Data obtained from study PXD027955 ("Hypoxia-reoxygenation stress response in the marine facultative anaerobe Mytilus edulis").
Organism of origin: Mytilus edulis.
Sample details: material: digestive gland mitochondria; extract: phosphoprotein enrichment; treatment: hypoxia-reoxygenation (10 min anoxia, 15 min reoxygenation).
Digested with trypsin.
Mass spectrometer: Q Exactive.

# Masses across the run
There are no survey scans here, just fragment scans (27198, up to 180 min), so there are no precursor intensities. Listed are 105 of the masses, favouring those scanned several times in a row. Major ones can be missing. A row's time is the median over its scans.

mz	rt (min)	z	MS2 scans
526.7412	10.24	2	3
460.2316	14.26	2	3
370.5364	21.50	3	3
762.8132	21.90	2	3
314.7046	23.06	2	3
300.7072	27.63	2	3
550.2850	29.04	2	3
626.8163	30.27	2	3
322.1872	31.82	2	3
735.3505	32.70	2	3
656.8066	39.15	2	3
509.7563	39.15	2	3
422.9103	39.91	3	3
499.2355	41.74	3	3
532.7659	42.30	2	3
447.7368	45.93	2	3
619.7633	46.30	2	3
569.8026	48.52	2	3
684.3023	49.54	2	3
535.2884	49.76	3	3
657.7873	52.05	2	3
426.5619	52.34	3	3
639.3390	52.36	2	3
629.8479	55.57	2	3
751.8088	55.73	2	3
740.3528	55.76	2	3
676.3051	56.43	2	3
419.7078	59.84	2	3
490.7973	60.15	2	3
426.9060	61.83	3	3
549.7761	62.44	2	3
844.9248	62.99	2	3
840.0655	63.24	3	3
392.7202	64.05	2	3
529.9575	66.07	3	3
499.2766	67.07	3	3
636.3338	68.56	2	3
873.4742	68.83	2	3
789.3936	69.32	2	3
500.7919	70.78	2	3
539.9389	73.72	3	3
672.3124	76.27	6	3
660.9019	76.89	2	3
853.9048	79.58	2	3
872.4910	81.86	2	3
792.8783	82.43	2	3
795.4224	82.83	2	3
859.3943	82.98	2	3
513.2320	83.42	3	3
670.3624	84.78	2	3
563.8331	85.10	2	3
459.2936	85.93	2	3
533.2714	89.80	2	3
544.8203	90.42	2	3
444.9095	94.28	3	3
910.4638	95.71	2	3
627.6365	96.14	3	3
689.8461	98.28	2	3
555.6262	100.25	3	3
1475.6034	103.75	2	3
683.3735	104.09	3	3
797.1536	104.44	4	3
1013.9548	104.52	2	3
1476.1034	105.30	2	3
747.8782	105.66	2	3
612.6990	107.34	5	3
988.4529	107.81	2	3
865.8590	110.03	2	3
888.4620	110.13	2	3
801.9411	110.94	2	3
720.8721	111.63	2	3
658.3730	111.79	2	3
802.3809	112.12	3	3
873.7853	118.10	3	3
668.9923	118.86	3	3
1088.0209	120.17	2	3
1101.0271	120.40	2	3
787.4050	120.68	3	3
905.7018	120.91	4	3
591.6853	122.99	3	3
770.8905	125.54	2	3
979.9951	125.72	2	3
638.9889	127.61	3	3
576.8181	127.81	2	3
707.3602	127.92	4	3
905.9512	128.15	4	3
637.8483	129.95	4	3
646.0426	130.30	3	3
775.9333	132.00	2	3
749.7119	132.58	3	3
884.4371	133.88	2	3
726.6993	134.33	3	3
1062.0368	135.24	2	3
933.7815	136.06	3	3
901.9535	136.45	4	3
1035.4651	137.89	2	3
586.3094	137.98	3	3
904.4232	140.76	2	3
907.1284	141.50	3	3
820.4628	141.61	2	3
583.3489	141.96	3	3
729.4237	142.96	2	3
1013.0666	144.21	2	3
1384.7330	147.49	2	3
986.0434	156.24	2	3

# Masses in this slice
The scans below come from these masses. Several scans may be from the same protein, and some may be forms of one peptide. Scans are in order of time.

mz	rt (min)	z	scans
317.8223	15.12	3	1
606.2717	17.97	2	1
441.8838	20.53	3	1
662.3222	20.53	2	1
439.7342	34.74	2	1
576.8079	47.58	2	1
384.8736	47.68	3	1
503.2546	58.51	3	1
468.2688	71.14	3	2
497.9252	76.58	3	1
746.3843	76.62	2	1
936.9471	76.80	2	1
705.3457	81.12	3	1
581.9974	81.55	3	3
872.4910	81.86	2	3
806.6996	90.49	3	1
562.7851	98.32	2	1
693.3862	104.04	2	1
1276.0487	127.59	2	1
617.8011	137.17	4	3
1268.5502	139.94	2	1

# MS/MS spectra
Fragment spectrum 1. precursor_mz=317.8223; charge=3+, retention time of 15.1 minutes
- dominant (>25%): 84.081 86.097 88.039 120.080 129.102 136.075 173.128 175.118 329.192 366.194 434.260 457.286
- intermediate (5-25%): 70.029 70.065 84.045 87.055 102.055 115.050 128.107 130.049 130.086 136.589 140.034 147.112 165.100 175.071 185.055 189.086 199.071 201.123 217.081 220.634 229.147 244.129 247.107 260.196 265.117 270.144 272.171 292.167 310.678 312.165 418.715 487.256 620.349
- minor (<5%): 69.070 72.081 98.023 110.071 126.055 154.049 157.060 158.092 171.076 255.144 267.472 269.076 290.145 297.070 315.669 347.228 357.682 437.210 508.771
Best match: DSEYKGPR (99%)
Annotation:
| m/z | ion |
|---|---|
| 70.07 | Imm-P |
| 84.05 | Imm-E-H2O |
| 84.08 | Imm-K-NH3 |
| 88.04 | a1 |
| 102.06 | Imm-E |
| 136.08 | Imm-Y |
| 136.59 | y2(2+) |
| 158.09 | y1-NH3 |
| 165.10 | y3(2+) |
| 175.07 | a2 |
| 175.12 | y1 |
| 185.06 | b2-H2O |
| 189.09 | SE-CO internal |
| 199.07 | SE-H2O internal |
| 217.08 | SE internal |
| 220.63 | y4-NH3(2+) |
| 229.15 | y4(2+) |
| 255.14 | y2-NH3 |
| 272.17 | y2 |
| 292.17 | YK internal |
| 310.68 | y5(2+) |
| 312.17 | y3-NH3 |
| 329.19 | y3 |
| 366.19 | y6-H2O(2+) |
| 418.72 | y7(2+) |
| 457.29 | y4 |
| 620.35 | y5 |

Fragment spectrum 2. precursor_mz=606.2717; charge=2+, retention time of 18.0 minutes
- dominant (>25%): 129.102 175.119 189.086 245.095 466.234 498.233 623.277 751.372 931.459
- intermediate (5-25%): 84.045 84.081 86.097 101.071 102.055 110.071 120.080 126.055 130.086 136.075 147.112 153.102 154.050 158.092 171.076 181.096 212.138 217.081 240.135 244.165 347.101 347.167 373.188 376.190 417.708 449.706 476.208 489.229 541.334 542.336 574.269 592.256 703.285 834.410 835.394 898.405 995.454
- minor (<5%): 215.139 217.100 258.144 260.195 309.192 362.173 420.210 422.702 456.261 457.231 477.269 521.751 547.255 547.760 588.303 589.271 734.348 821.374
Best match: SEPM(ox)KFEGDR (99%)
Annotation:
| m/z | ion |
|---|---|
| 84.05 | Imm-E-H2O |
| 84.08 | Imm-K-NH3 |
| 102.06 | Imm-E |
| 120.08 | Imm-F |
| 158.09 | y1-NH3 |
| 175.12 | y1 |
| 189.09 | a2 |
| 217.08 | b2 |
| 217.10 | PM(ox)-CO internal |
| 245.10 | PM(ox) internal |
| 347.17 | y3 |
| 373.19 | PM(ox)K internal |
| 376.19 | y6(2+) |
| 417.71 | y7-CH4SO(2+) |
| 449.71 | y7(2+) |
| 466.23 | y8-CH4SO(2+) |
| 476.21 | y4 |
| 489.23 | y8-H2O(2+) |
| 498.23 | y8(2+) |
| 574.27 | precursor-CH4SO(2+) |
| 623.28 | y5 |
| 734.35 | y6-NH3 |
| 751.37 | y6 |
| 834.41 | y7-CH4SO |
| 898.41 | y7 |
| 931.46 | y8-CH4SO |
| 995.45 | y8 |

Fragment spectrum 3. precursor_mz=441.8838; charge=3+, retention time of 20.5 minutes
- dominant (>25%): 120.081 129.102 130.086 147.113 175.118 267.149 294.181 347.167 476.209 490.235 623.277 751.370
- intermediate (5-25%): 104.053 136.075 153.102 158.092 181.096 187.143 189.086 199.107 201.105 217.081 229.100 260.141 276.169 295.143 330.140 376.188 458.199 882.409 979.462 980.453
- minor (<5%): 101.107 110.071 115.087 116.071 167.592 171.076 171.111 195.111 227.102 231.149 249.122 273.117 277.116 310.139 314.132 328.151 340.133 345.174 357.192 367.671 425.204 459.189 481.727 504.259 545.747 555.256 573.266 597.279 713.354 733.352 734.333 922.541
Compared with scan 2, the neutral mass is about 112.10 Da heavier. Shared peaks include that scan's y1, y3, y4, y5, y6 and y6(2+).
Best match: KSEPMKFEGDR (99%)
Annotation:
| m/z | ion |
|---|---|
| 101.11 | a1 |
| 104.05 | Imm-M |
| 120.08 | Imm-F |
| 158.09 | y1-NH3 |
| 175.12 | y1 |
| 189.09 | SE-CO internal |
| 199.11 | b2-NH3 |
| 201.11 | PM-CO internal |
| 217.08 | SE internal |
| 227.10 | EP internal |
| 229.10 | PM internal |
| 249.12 | FE-CO internal |
| 260.14 | MK internal |
| 273.12 | y2-NH3 |
| 276.17 | KF internal |
| 277.12 | FE internal |
| 314.13 | SEP internal |
| 328.15 | b3-NH3 |
| 330.14 | y3-NH3 |
| 345.17 | b3 |
| 347.17 | y3 |
| 357.19 | PMK internal |
| 367.67 | y6-NH3(2+) |
| 376.19 | y6(2+) |
| 425.20 | b4-NH3 |
| 458.20 | y4-H2O |
| 476.21 | y4 |
| 481.73 | y8-NH3(2+) |
| 490.24 | y8(2+) |
| 504.26 | PMKF internal |
| 545.75 | y9-H2O(2+) |
| 555.26 | b5-H2O |
| 573.27 | b5 |
| 623.28 | y5 |
| 733.35 | y6-H2O |
| 751.37 | y6 |
| 882.41 | y7 |
| 979.46 | y8 |

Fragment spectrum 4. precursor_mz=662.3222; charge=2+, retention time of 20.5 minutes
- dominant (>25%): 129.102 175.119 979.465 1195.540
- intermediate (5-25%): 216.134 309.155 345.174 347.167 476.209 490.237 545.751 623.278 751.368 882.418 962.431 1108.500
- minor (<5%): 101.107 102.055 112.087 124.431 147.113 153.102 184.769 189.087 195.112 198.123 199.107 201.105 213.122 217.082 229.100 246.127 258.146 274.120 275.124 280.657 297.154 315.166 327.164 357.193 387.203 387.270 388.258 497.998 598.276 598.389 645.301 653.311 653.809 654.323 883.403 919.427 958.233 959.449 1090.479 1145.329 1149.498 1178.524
Same neutral mass as scan 3, at another charge and at about the same time. The peaks in common include scan 3's y1, y3, y4, y5, y6, y7, y8 and y8(2+).
Best match: KSEPMKFEGDR (99%)
Annotation:
| m/z | ion |
|---|---|
| 101.11 | a1 |
| 102.06 | Imm-E |
| 112.09 | Imm-R-NH3 |
| 175.12 | y1 |
| 189.09 | SE-CO internal |
| 198.12 | b2-H2O |
| 199.11 | b2-NH3 |
| 201.11 | PM-CO internal |
| 216.13 | b2 |
| 217.08 | SE internal |
| 229.10 | PM internal |
| 327.16 | b3-H2O |
| 345.17 | b3 |
| 347.17 | y3 |
| 357.19 | PMK internal |
| 476.21 | y4 |
| 490.24 | y8(2+) |
| 545.75 | y9-H2O(2+) |
| 598.28 | y10(2+) |
| 623.28 | y5 |
| 653.31 | precursor-H2O(2+) |
| 653.81 | precursor-NH3(2+) |
| 751.37 | y6 |
| 882.42 | y7 |
| 962.43 | y8-NH3 |
| 979.47 | y8 |
| 1108.50 | y9 |
| 1178.52 | y10-NH3 |
| 1195.54 | y10 |

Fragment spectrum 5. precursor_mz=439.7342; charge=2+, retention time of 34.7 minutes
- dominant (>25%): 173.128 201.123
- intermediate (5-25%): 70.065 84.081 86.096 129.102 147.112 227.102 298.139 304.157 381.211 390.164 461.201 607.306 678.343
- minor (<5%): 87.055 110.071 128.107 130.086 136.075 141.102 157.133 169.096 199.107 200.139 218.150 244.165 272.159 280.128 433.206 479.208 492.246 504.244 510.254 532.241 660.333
Best match: SLAPEYAK (99%)
Annotation:
| m/z | ion |
|---|---|
| 70.07 | Imm-P |
| 84.08 | Imm-K-NH3 |
| 86.10 | Imm-L/I |
| 129.10 | y1-H2O |
| 130.09 | y1-NH3 |
| 136.08 | Imm-Y |
| 141.10 | AP-CO internal |
| 147.11 | y1 |
| 169.10 | AP internal |
| 173.13 | a2 |
| 199.11 | PE-CO internal |
| 200.14 | y2-H2O |
| 201.12 | b2 |
| 218.15 | y2 |
| 227.10 | PE internal |
| 244.17 | a3 |
| 272.16 | b3 |
| 280.13 | APE-H2O internal |
| 298.14 | APE internal |
| 304.16 | y5(2+) |
| 381.21 | y3 |
| 390.16 | PEY internal |
| 461.20 | APEY internal |
| 492.25 | y4-H2O |
| 510.25 | y4 |
| 607.31 | y5 |
| 660.33 | y6-H2O |
| 678.34 | y6 |

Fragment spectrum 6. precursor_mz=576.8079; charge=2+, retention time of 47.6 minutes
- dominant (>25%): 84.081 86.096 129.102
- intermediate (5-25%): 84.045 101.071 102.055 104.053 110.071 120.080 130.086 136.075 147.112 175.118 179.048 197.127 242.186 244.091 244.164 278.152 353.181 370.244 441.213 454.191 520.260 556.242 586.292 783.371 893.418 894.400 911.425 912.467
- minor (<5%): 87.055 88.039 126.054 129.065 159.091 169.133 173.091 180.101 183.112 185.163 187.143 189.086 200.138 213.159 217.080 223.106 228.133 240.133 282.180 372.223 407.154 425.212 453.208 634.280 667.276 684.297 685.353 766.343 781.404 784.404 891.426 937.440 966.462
Best match: LKQVQDYMK (99%)
Annotation:
| m/z | ion |
|---|---|
| 84.05 | Imm-Q-NH3 |
| 84.08 | Imm-K-NH3 |
| 86.10 | Imm-L/I |
| 88.04 | Imm-D |
| 101.07 | Imm-Q |
| 104.05 | Imm-M |
| 129.10 | y1-H2O |
| 130.09 | y1-NH3 |
| 136.08 | Imm-Y |
| 147.11 | y1 |
| 242.19 | b2 |
| 278.15 | y2 |
| 370.24 | b3 |
| 407.15 | QDY internal |
| 441.21 | y3 |
| 520.26 | y8(2+) |
| 556.24 | y4 |
| 667.28 | y5-NH3 |
| 684.30 | y5 |
| 766.34 | y6-NH3 |
| 783.37 | y6 |
| 893.42 | y7-H2O |
| 894.40 | y7-NH3 |
| 911.43 | y7 |

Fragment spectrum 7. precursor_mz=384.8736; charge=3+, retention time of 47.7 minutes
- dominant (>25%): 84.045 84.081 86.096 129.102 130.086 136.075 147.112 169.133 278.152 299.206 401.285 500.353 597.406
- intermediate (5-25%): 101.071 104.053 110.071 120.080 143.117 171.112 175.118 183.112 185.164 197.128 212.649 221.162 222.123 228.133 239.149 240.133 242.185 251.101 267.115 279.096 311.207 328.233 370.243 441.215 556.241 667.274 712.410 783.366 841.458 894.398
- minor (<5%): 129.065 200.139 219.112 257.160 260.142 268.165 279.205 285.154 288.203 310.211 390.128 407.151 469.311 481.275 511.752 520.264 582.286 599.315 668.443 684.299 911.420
Same neutral mass as scan 6, at another charge and at about the same time. The peaks in common include that scan's y1, y2, y3, y4, y5, y6, y7 and y8(2+).
Best match: LKQVQDYMK (99%)
Annotation:
| m/z | ion |
|---|---|
| 84.05 | Imm-Q-NH3 |
| 84.08 | Imm-K-NH3 |
| 86.10 | Imm-L/I |
| 101.07 | Imm-Q |
| 104.05 | Imm-M |
| 129.10 | y1-H2O |
| 130.09 | y1-NH3 |
| 136.08 | Imm-Y |
| 147.11 | y1 |
| 242.19 | b2 |
| 260.14 | y2-H2O |
| 278.15 | y2 |
| 370.24 | b3 |
| 407.15 | QDY internal |
| 441.22 | y3 |
| 469.31 | b4 |
| 511.75 | y8-NH3(2+) |
| 520.26 | y8(2+) |
| 556.24 | y4 |
| 667.27 | y5-NH3 |
| 684.30 | y5 |
| 783.37 | y6 |
| 894.40 | y7-NH3 |
| 911.42 | y7 |
Looks chimeric with: VAPVLIR (2+, m/z 384.26): b2 171.11, y1 175.12, b3 268.17, y2 288.20, y3 401.29, y4 500.35, y5 597.41, y6 668.44

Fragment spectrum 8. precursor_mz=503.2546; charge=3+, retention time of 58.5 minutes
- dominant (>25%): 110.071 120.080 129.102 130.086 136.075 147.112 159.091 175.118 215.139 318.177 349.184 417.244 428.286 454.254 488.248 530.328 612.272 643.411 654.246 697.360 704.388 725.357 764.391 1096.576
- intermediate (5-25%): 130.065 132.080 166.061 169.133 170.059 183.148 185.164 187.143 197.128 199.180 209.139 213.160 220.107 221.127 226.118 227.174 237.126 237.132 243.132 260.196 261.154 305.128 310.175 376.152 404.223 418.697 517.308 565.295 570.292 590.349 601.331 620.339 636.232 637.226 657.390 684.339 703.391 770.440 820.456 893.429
Best match: GPRDEGIVNYM(ox)IK (99%)
Annotation:
| m/z | ion |
|---|---|
| 129.10 | y1-H2O |
| 130.09 | y1-NH3 |
| 136.08 | Imm-Y |
| 147.11 | y1 |
| 260.20 | y2 |
| 570.29 | y4 |
| 612.27 | b6 |
| 620.34 | y5-CH4SO |
| 684.34 | y5 |
| 697.36 | a7 |
| 725.36 | b7 |

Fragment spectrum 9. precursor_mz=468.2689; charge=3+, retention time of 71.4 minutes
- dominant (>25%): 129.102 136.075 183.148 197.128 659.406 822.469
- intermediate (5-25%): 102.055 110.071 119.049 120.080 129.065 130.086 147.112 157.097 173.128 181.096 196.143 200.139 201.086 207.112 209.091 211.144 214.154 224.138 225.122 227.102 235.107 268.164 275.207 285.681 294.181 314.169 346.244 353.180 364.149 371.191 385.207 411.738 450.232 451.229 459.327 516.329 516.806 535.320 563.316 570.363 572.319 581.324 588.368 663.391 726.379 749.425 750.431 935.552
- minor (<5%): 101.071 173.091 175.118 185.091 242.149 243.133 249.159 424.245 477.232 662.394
Best match: QIEPIYAELAKK (99%)
Annotation:
| m/z | ion |
|---|---|
| 101.07 | a1 |
| 102.06 | Imm-E |
| 129.10 | y1-H2O |
| 130.09 | y1-NH3 |
| 136.08 | Imm-Y |
| 147.11 | y1 |
| 173.09 | AE-CO internal |
| 183.15 | PI-CO internal |
| 200.14 | AK internal |
| 201.09 | AE internal |
| 207.11 | YA-CO internal |
| 209.09 | EP-H2O internal |
| 211.14 | PI internal |
| 214.15 | a2 |
| 224.14 | b2-H2O |
| 225.12 | b2-NH3 |
| 227.10 | EP internal |
| 235.11 | YA internal |
| 242.15 | b2 |
| 243.13 | IE internal |
| 275.21 | y2 |
| 285.68 | y5-H2O(2+) |
| 314.17 | AEL internal |
| 346.24 | y3 |
| 353.18 | b3-H2O |
| 364.15 | YAE internal |
| 371.19 | b3 |
| 385.21 | AELA internal |
| 411.74 | y7(2+) |
| 450.23 | b4-H2O |
| 459.33 | y4 |
| 477.23 | IYAE internal |
| 516.81 | y9(2+) |
| 563.32 | b5-H2O |
| 570.36 | y5-H2O |
| 572.32 | y10-H2O(2+) |
| 581.32 | b5 |
| 588.37 | y5 |
| 659.41 | y6 |
| 726.38 | b6-H2O |
| 822.47 | y7 |
| 935.55 | y8 |

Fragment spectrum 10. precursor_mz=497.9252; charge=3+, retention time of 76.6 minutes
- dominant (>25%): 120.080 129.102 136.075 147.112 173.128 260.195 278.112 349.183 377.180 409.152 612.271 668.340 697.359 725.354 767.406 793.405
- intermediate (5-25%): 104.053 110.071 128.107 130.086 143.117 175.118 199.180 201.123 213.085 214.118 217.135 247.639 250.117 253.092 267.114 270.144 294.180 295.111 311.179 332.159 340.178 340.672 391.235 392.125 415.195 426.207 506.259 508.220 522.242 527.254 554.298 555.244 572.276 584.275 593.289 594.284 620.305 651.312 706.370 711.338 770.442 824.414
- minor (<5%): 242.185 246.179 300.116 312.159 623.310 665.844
Relative to scan 8, this peptide measures about 15.99 Da lighter. Recurring here: scan 8's b6, b7, y1 and y2. Moved by the same mass: that scan's y4 to 554.30, y5 to 668.34.
Best match: GPRDEGIVNYMIK (99%)
Annotation:
| m/z | ion |
|---|---|
| 104.05 | Imm-M |
| 129.10 | y1-H2O |
| 130.09 | y1-NH3 |
| 136.08 | Imm-Y |
| 147.11 | y1 |
| 242.19 | y2-H2O |
| 260.20 | y2 |
| 311.18 | b3 |
| 377.18 | VNY internal |
| 391.24 | y3 |
| 409.15 | NYM internal |
| 426.21 | b4 |
| 508.22 | VNYM internal |
| 527.25 | a5 |
| 554.30 | y4 |
| 555.24 | b5 |
| 584.28 | a6 |
| 612.27 | b6 |
| 651.31 | y5-NH3 |
| 668.34 | y5 |
| 697.36 | a7 |
| 725.35 | b7 |
| 767.41 | y6 |
| 824.41 | b8 |

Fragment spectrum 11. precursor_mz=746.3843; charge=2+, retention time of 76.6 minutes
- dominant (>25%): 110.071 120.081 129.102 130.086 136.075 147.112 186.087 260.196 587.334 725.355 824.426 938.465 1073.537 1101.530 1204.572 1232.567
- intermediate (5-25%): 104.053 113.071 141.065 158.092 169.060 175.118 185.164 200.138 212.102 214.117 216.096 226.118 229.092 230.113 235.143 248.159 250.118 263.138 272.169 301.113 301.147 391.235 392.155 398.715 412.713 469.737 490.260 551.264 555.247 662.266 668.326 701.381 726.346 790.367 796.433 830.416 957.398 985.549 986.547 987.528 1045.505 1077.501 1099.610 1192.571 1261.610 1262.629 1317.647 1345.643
Same neutral mass as scan 10, at another charge and at about the same time. Recurring here: scan 10's b5, b7, b8, y1, y2 and y3.
Best match: GPRDEGIVNYMIK (99%)
Annotation:
| m/z | ion |
|---|---|
| 104.05 | Imm-M |
| 129.10 | y1-H2O |
| 130.09 | y1-NH3 |
| 136.08 | Imm-Y |
| 147.11 | y1 |
| 214.12 | VN internal |
| 260.20 | y2 |
| 391.24 | y3 |
| 412.71 | b8(2+) |
| 469.74 | b9(2+) |
| 551.26 | b10(2+) |
| 555.25 | b5 |
| 725.36 | b7 |
| 796.43 | a8 |
| 824.43 | b8 |
| 938.47 | b9 |
| 1073.54 | a10 |
| 1101.53 | b10 |
| 1204.57 | a11 |
| 1232.57 | b11 |
| 1345.64 | b12 |
Looks chimeric with: NADFTNENPLETK (2+, m/z 746.85): b2 186.09, y2 248.16, b3 301.11, y5 587.33, y6 701.38, y9 1045.51

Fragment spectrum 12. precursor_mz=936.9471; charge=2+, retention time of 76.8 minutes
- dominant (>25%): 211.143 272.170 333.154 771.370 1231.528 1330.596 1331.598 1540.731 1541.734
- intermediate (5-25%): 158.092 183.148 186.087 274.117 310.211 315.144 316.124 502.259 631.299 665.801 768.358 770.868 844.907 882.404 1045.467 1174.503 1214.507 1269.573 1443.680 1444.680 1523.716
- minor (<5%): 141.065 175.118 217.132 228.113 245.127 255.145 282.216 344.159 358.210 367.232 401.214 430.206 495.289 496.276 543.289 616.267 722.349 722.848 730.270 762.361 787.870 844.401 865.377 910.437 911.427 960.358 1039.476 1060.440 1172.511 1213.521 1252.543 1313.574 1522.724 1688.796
Best match: NAFPLVGEYNHETEPR (99%)
Annotation:
| m/z | ion |
|---|---|
| 158.09 | a2 |
| 175.12 | y1 |
| 183.15 | PL-CO internal |
| 186.09 | b2 |
| 211.14 | PL internal |
| 217.13 | FP-CO internal |
| 245.13 | FP internal |
| 255.15 | y2-NH3 |
| 272.17 | y2 |
| 310.21 | PLV internal |
| 315.14 | b3-H2O |
| 316.12 | b3-NH3 |
| 333.15 | b3 |
| 358.21 | FPL internal |
| 367.23 | PLVG internal |
| 401.21 | y3 |
| 430.21 | b4 |
| 496.28 | PLVGE internal |
| 502.26 | y4 |
| 543.29 | b5 |
| 616.27 | y10(2+) |
| 631.30 | y5 |
| 665.80 | y11(2+) |
| 722.35 | y12(2+) |
| 722.85 | y12(2+) isotope |
| 762.36 | y13-NH3(2+) |
| 768.36 | y6 |
| 770.87 | y13(2+) |
| 771.37 | y13(2+) isotope |
| 844.40 | y14(2+) |
| 844.91 | y14(2+) isotope |
| 865.38 | y7-NH3 |
| 882.40 | y7 |
| 1045.47 | y8 |
| 1174.50 | y9 |
| 1213.52 | y10-H2O |
| 1214.51 | y10-NH3 |
| 1231.53 | y10 |
| 1313.57 | y11-NH3 |
| 1330.60 | y11 |
| 1331.60 | y11 isotope |
| 1443.68 | y12 |
| 1444.68 | y12 isotope |
| 1522.72 | y13-H2O |
| 1523.72 | y13-NH3 |
| 1540.73 | y13 |
| 1541.73 | y13 isotope |

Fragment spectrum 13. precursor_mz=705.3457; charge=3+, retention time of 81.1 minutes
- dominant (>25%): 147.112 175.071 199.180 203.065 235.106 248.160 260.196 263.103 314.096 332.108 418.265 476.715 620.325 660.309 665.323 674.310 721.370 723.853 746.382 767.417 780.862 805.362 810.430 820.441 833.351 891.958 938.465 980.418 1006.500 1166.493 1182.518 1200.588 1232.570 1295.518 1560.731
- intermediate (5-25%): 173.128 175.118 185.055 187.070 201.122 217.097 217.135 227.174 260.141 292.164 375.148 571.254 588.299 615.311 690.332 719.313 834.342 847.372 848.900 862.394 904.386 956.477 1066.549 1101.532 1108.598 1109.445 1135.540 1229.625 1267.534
Against scan 11, this peptide measures about 622.26 Da heavier. Shared peaks include that scan's y1 and y2. Shifted by that mass, divided by the ion's charge: scan 11's b8(2+) to 723.85 (b13(2+) here), b9 to 1560.73 (b14 here), b9(2+) to 780.86 (b14(2+) here), b10(2+) to 862.39 (b15(2+) here).
Best match: DSEYKGPRDEGIVNYMIK (99%)
Annotation:
| m/z | ion |
|---|---|
| 147.11 | y1 |
| 175.07 | a2 |
| 185.06 | b2-H2O |
| 203.07 | b2 |
| 260.20 | y2 |
| 314.10 | b3-H2O |
| 332.11 | b3 |
| 674.31 | b12(2+) |
| 723.85 | b13(2+) |
| 746.38 | y13(2+) |
| 767.42 | y6 |
| 780.86 | b14(2+) |
| 810.43 | y14(2+) |
| 862.39 | b15(2+) |
| 891.96 | y15(2+) |
| 956.48 | y16(2+) |
| 1066.55 | y9 |
| 1560.73 | b14 |

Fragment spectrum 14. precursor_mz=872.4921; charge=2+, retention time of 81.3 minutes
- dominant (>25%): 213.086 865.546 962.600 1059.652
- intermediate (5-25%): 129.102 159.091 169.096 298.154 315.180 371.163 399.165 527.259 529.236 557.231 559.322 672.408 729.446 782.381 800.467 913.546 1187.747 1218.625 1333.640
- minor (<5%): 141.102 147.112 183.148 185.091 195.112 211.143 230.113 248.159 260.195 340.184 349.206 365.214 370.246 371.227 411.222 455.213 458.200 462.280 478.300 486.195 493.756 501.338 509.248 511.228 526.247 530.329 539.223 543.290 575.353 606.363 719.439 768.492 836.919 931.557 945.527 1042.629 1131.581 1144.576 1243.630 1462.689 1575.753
Best match: ASPDWKPPPPAVIQLK (99%)
Annotation:
| m/z | ion |
|---|---|
| 129.10 | y1-H2O |
| 141.10 | PA-CO internal |
| 147.11 | y1 |
| 159.09 | Imm-W |
| 169.10 | PA internal |
| 185.09 | SP internal |
| 195.11 | PP internal |
| 213.09 | PD internal |
| 260.20 | y2 |
| 315.18 | WK internal |
| 365.21 | PPAV internal |
| 370.25 | y3-H2O |
| 371.23 | y3-NH3 |
| 399.17 | PDW internal |
| 478.30 | PPAVI internal |
| 486.20 | SPDW internal |
| 501.34 | y4 |
| 527.26 | PDWK internal |
| 529.24 | a5 |
| 530.33 | y10(2+) |
| 539.22 | b5-H2O |
| 557.23 | b5 |
| 559.32 | PPPPAV internal |
| 575.35 | PPPAVI internal |
| 606.36 | PPAVIQ internal |
| 768.49 | y7 |
| 782.38 | b7 |
| 865.55 | y8 |
| 962.60 | y9 |
| 1042.63 | y10-NH3 |
| 1059.65 | y10 |
| 1144.58 | b11 |
| 1187.75 | y11 |
| 1243.63 | b12 |

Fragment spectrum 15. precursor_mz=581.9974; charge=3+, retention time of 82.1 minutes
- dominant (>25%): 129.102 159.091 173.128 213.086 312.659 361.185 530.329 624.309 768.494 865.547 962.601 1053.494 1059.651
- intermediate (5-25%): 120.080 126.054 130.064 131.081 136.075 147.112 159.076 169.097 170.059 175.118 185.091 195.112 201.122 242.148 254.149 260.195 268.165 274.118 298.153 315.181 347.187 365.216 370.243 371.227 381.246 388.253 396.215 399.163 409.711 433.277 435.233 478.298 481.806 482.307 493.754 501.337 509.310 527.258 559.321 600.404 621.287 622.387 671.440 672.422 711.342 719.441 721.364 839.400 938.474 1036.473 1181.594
The same neutral mass as scan 14, in a different charge state. Shared peaks include that scan's y1, y2, y4, y7, y8, y9, y10 and y10(2+).
Best match: ASPDWKPPPPAVIQLK (99%)
Annotation:
| m/z | ion |
|---|---|
| 129.10 | y1-H2O |
| 131.08 | a2 |
| 147.11 | y1 |
| 159.08 | b2 |
| 159.09 | Imm-W |
| 260.20 | y2 |
| 268.17 | PAV internal |
| 365.22 | PPAV internal |
| 370.24 | y3-H2O |
| 371.23 | y3-NH3 |
| 381.25 | PAVI internal |
| 388.25 | y3 |
| 399.16 | PDW internal |
| 433.28 | y8(2+) |
| 478.30 | PPAVI internal |
| 481.81 | y9(2+) |
| 482.31 | y9(2+) isotope |
| 501.34 | y4 |
| 527.26 | PDWK internal |
| 530.33 | y10(2+) |
| 559.32 | PPPPAV internal |
| 600.40 | y5 |
| 622.39 | PAVIQL internal |
| 624.31 | PDWKP internal |
| 671.44 | y6 |
| 721.36 | PDWKPP internal |
| 768.49 | y7 |
| 865.55 | y8 |
| 962.60 | y9 |
| 1059.65 | y10 |

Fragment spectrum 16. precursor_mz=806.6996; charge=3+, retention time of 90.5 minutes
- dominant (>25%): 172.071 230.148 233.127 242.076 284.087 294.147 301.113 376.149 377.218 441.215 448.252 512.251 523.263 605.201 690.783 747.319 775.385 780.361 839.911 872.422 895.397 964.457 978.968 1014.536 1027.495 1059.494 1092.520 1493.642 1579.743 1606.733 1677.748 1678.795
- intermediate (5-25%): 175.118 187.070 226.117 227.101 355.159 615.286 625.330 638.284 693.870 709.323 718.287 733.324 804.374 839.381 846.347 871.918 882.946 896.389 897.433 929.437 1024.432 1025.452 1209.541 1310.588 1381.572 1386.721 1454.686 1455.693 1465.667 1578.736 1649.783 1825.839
Best match: NGEPYDYEGPRESEGIIAFM(ox)K (90%)
Annotation:
| m/z | ion |
|---|---|
| 172.07 | b2 |
| 230.15 | y2-CH4SO |
| 284.09 | b3-NH3 |
| 294.15 | y2 |
| 301.11 | b3 |
| 376.15 | PYD internal |
| 377.22 | y3-CH4SO |
| 441.22 | y3 |
| 448.25 | y4-CH4SO |
| 512.25 | y4 |
| 625.33 | y5 |
| 871.92 | y15(2+) |
| 872.42 | y15(2+) isotope |
| 897.43 | y16-CH4SO(2+) |
| 929.44 | y16(2+) |
| 1027.50 | y18-CH4SO(2+) |
| 1059.49 | y18(2+) |
| 1209.54 | precursor(2+) |

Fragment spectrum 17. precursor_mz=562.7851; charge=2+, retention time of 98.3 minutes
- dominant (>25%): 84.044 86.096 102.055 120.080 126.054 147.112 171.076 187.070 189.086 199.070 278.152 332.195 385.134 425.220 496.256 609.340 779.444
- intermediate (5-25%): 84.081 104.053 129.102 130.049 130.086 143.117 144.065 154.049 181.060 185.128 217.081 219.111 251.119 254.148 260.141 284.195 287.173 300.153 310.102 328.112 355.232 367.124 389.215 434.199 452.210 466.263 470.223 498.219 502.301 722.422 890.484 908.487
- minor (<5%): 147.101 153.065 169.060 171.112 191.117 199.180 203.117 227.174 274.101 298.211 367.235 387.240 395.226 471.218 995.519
Best match: ESEGIIAFMK (99%)
Annotation:
| m/z | ion |
|---|---|
| 84.04 | Imm-E-H2O |
| 84.08 | Imm-K-NH3 |
| 86.10 | Imm-L/I |
| 102.06 | a1 |
| 104.05 | Imm-M |
| 120.08 | Imm-F |
| 129.10 | y1-H2O |
| 130.09 | y1-NH3 |
| 143.12 | GI-CO internal |
| 147.11 | y1 |
| 169.06 | EG-H2O internal |
| 171.11 | GI internal |
| 185.13 | IA internal |
| 187.07 | EG internal |
| 189.09 | a2 |
| 191.12 | AF-CO internal |
| 199.07 | b2-H2O |
| 199.18 | II-CO internal |
| 217.08 | b2 |
| 219.11 | AF internal |
| 227.17 | II internal |
| 260.14 | y2-H2O |
| 274.10 | SEG internal |
| 278.15 | y2 |
| 284.20 | GII internal |
| 298.21 | IIA internal |
| 300.15 | EGI internal |
| 328.11 | b3-H2O |
| 332.20 | IAF internal |
| 355.23 | GIIA internal |
| 385.13 | b4-H2O |
| 425.22 | y3 |
| 496.26 | y4 |
| 498.22 | b5-H2O |
| 609.34 | y5 |
| 722.42 | y6 |
| 779.44 | y7 |
| 890.48 | y8-H2O |
| 908.49 | y8 |
| 995.52 | y9 |

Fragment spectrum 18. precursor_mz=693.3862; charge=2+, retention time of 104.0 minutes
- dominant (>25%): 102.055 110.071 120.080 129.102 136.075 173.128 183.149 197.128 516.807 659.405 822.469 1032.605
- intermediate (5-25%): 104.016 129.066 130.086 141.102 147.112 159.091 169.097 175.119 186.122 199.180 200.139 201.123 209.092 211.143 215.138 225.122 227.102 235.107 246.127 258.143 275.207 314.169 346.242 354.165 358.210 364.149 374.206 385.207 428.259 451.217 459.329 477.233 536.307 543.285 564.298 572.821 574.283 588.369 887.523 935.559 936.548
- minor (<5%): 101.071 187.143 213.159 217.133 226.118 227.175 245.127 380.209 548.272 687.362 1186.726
Relative to scan 9, this peptide measures about 17.03 Da lighter. Shared peaks include that scan's y2, y3, y4, y5, y6, y7, y8 and y9(2+). Shifted by that mass: that scan's b2 to 225.12, b3 to 354.17, b5 to 564.30.
Best match: (pyro)-QIEPIYAELAKK (99%)
Annotation:
| m/z | ion |
|---|---|
| 101.07 | Imm-Q |
| 102.06 | Imm-E |
| 129.10 | y1-H2O |
| 130.09 | y1-NH3 |
| 136.08 | Imm-Y |
| 147.11 | y1 |
| 197.13 | a2 |
| 225.12 | b2 |
| 275.21 | y2 |
| 314.17 | AEL internal |
| 346.24 | y3 |
| 354.17 | b3 |
| 364.15 | YAE internal |
| 374.21 | PIY internal |
| 385.21 | AELA internal |
| 451.22 | b4 |
| 459.33 | y4 |
| 477.23 | IYAE internal |
| 516.81 | y9(2+) |
| 536.31 | a5 |
| 564.30 | b5 |
| 572.82 | y10-NH3(2+) |
| 574.28 | PIYAE internal |
| 588.37 | y5 |
| 659.41 | y6 |
| 822.47 | y7 |
| 935.56 | y8 |
| 1032.61 | y9 |

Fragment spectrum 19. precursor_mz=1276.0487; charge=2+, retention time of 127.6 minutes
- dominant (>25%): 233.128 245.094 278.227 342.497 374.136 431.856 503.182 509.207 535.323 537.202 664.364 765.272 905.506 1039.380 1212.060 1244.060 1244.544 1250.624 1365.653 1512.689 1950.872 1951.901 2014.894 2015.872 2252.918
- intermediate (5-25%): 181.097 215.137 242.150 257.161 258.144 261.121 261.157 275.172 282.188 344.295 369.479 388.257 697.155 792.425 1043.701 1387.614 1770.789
Best match: YPM(ox)EPM(ox)EEFDSEEIQEFLQK (99%)
Annotation:
| m/z | ion |
|---|---|
| 233.13 | a2 |
| 242.15 | IQ internal |
| 245.09 | PM(ox) internal |
| 257.16 | y2-H2O |
| 258.14 | y2-NH3 |
| 261.12 | b2 |
| 261.16 | FL internal |
| 275.17 | y2 |
| 374.14 | PM(ox)E internal |
| 388.26 | y3 |
| 503.18 | EPM(ox)E internal |
| 509.21 | a4 |
| 535.32 | y4 |
| 537.20 | b4 |
| 664.36 | y5 |
| 765.27 | PM(ox)EEFD internal |
| 792.43 | y6 |
| 905.51 | y7 |
| 1039.38 | b8 |
| 1250.62 | y10 |
| 1365.65 | y11 |
| 1770.79 | y14 |
| 2014.89 | y16 |

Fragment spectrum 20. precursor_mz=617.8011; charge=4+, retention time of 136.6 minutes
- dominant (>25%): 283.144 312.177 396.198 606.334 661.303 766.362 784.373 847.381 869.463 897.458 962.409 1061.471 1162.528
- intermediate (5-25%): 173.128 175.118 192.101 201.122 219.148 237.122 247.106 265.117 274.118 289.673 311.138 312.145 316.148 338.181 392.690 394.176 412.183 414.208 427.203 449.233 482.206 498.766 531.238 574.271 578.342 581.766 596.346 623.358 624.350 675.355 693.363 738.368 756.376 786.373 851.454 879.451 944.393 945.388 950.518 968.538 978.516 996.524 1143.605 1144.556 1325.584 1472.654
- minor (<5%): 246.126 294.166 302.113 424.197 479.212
Best match: EQRPLC(cam)LVFYTVDWSFDHR (99%)
Annotation:
| m/z | ion |
|---|---|
| 173.13 | TV-CO internal |
| 175.12 | y1 |
| 201.12 | TV internal |
| 237.12 | YT-CO internal |
| 247.11 | YT-H2O internal |
| 265.12 | YT internal |
| 274.12 | WS internal |
| 283.14 | FY-CO internal |
| 294.17 | y2-H2O |
| 302.11 | DW internal |
| 311.14 | FY internal |
| 312.18 | y2 |
| 316.15 | TVD internal |
| 392.69 | b6(2+) |
| 394.18 | FYT-H2O internal |
| 396.20 | b3-H2O |
| 412.18 | FYT internal |
| 414.21 | b3 |
| 424.20 | y6(2+) |
| 427.20 | y3 |
| 449.23 | b7(2+) |
| 479.21 | YTVD internal |
| 498.77 | b8(2+) |
| 531.24 | y8(2+) |
| 574.27 | y4 |
| 581.77 | y9(2+) |
| 596.35 | a5 |
| 606.33 | b5-H2O |
| 624.35 | b5 |
| 661.30 | y5 |
| 756.38 | a6 |
| 766.36 | b6-H2O |
| 784.37 | b6 |
| 786.37 | y12(2+) |
| 847.38 | y6 |
| 869.46 | a7 |
| 879.45 | b7-H2O |
| 897.46 | b7 |
| 944.39 | y7-H2O |
| 945.39 | y7-NH3 |
| 962.41 | y7 |
| 968.54 | a8 |
| 978.52 | b8-H2O |
| 996.52 | b8 |
| 1061.47 | y8 |
| 1143.61 | b9 |
| 1162.53 | y9 |
| 1325.58 | y10 |
| 1472.65 | y11 |

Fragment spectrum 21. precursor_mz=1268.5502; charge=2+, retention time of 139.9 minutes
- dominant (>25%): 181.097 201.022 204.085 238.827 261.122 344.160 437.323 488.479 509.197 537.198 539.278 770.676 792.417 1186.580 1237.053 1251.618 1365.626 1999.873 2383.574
Best match: YPM(ox)EPMEEFDSEEIQEFLQK as its M+1 isotope (30%); or YPM(ox)EPMEEFDSEEIQ(deam)EFLQK (15%); or YPM(ox)EPMEEFDSEEIQEFLQ(deam)K (10%)
The extra dalton could be deamidation or an isotope peak.
Annotation (first sequence):
| m/z | ion |
|---|---|
| 261.12 | b2 |
| 344.16 | b3-CH4SO |
| 537.20 | b4 |
| 792.42 | y6 |
| 1365.63 | y11 |

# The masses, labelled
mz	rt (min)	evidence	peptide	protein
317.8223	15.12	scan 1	DSEYKGPR	Protein disulfide-isomerase (A0A8S3RB33)
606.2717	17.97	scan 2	SEPM(ox)KFEGDR	Protein disulfide-isomerase (A0A8S3RB33)
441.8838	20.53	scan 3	KSEPMKFEGDR	Protein disulfide-isomerase (A0A8S3RB33)
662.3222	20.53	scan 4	KSEPMKFEGDR	Protein disulfide-isomerase (A0A8S3RB33)
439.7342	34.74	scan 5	SLAPEYAK	Protein disulfide-isomerase (A0A8S3RB33)
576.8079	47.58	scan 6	LKQVQDYMK	Protein disulfide-isomerase (A0A8S3RB33)
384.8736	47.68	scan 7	LKQVQDYMK	Protein disulfide-isomerase (A0A8S3RB33)
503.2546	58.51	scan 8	GPRDEGIVNYM(ox)IK	Protein disulfide-isomerase (A0A8S3RB33)
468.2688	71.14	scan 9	QIEPIYAELAKK	Protein disulfide-isomerase (A0A8S3RB33)
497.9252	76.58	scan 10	GPRDEGIVNYMIK	Protein disulfide-isomerase (A0A8S3RB33)
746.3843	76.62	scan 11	GPRDEGIVNYMIK	Protein disulfide-isomerase (A0A8S3RB33)
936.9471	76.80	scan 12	NAFPLVGEYNHETEPR	Protein disulfide-isomerase (A0A8S3RB33)
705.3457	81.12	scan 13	DSEYKGPRDEGIVNYMIK	Protein disulfide-isomerase (A0A8S3RB33)
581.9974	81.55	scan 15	ASPDWKPPPPAVIQLK	Protein disulfide-isomerase (A0A8S3RB33)
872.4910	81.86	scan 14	ASPDWKPPPPAVIQLK	Protein disulfide-isomerase (A0A8S3RB33)
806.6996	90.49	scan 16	NGEPYDYEGPRESEGIIAFM(ox)K	Protein disulfide-isomerase (A0A8S3RB33)
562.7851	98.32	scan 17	ESEGIIAFMK	Protein disulfide-isomerase (A0A8S3RB33)
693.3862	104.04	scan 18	(pyro)-QIEPIYAELAKK	Protein disulfide-isomerase (A0A8S3RB33)
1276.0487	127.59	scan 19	YPM(ox)EPM(ox)EEFDSEEIQEFLQK	Protein disulfide-isomerase (A0A8S3RB33)
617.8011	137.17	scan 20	EQRPLC(cam)LVFYTVDWSFDHR	Protein disulfide-isomerase (A0A8S3RB33)
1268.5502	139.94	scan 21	YPM(ox)EPMEEFDSEEIQEFLQK as its M+1 isotope (only a guess)	Protein disulfide-isomerase (A0A8S3RB33), if the peptide is right

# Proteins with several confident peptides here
- Scans 1, 2, 3, 4, 5, 6, 7, 8, 9, 10, 11, 12, 13, 14, 15, 16, 17, 18, 19 and 20: 14 peptides of Protein disulfide-isomerase (MEDL_18638, A0A8S3RB33). These scans cover residues 72-79, 121-141, 144-159, 239-256, 268-276, 365-380, 383-401, 459-478, 534-545 and 584-594 of its 617 residues. Scan 21 may belong here too.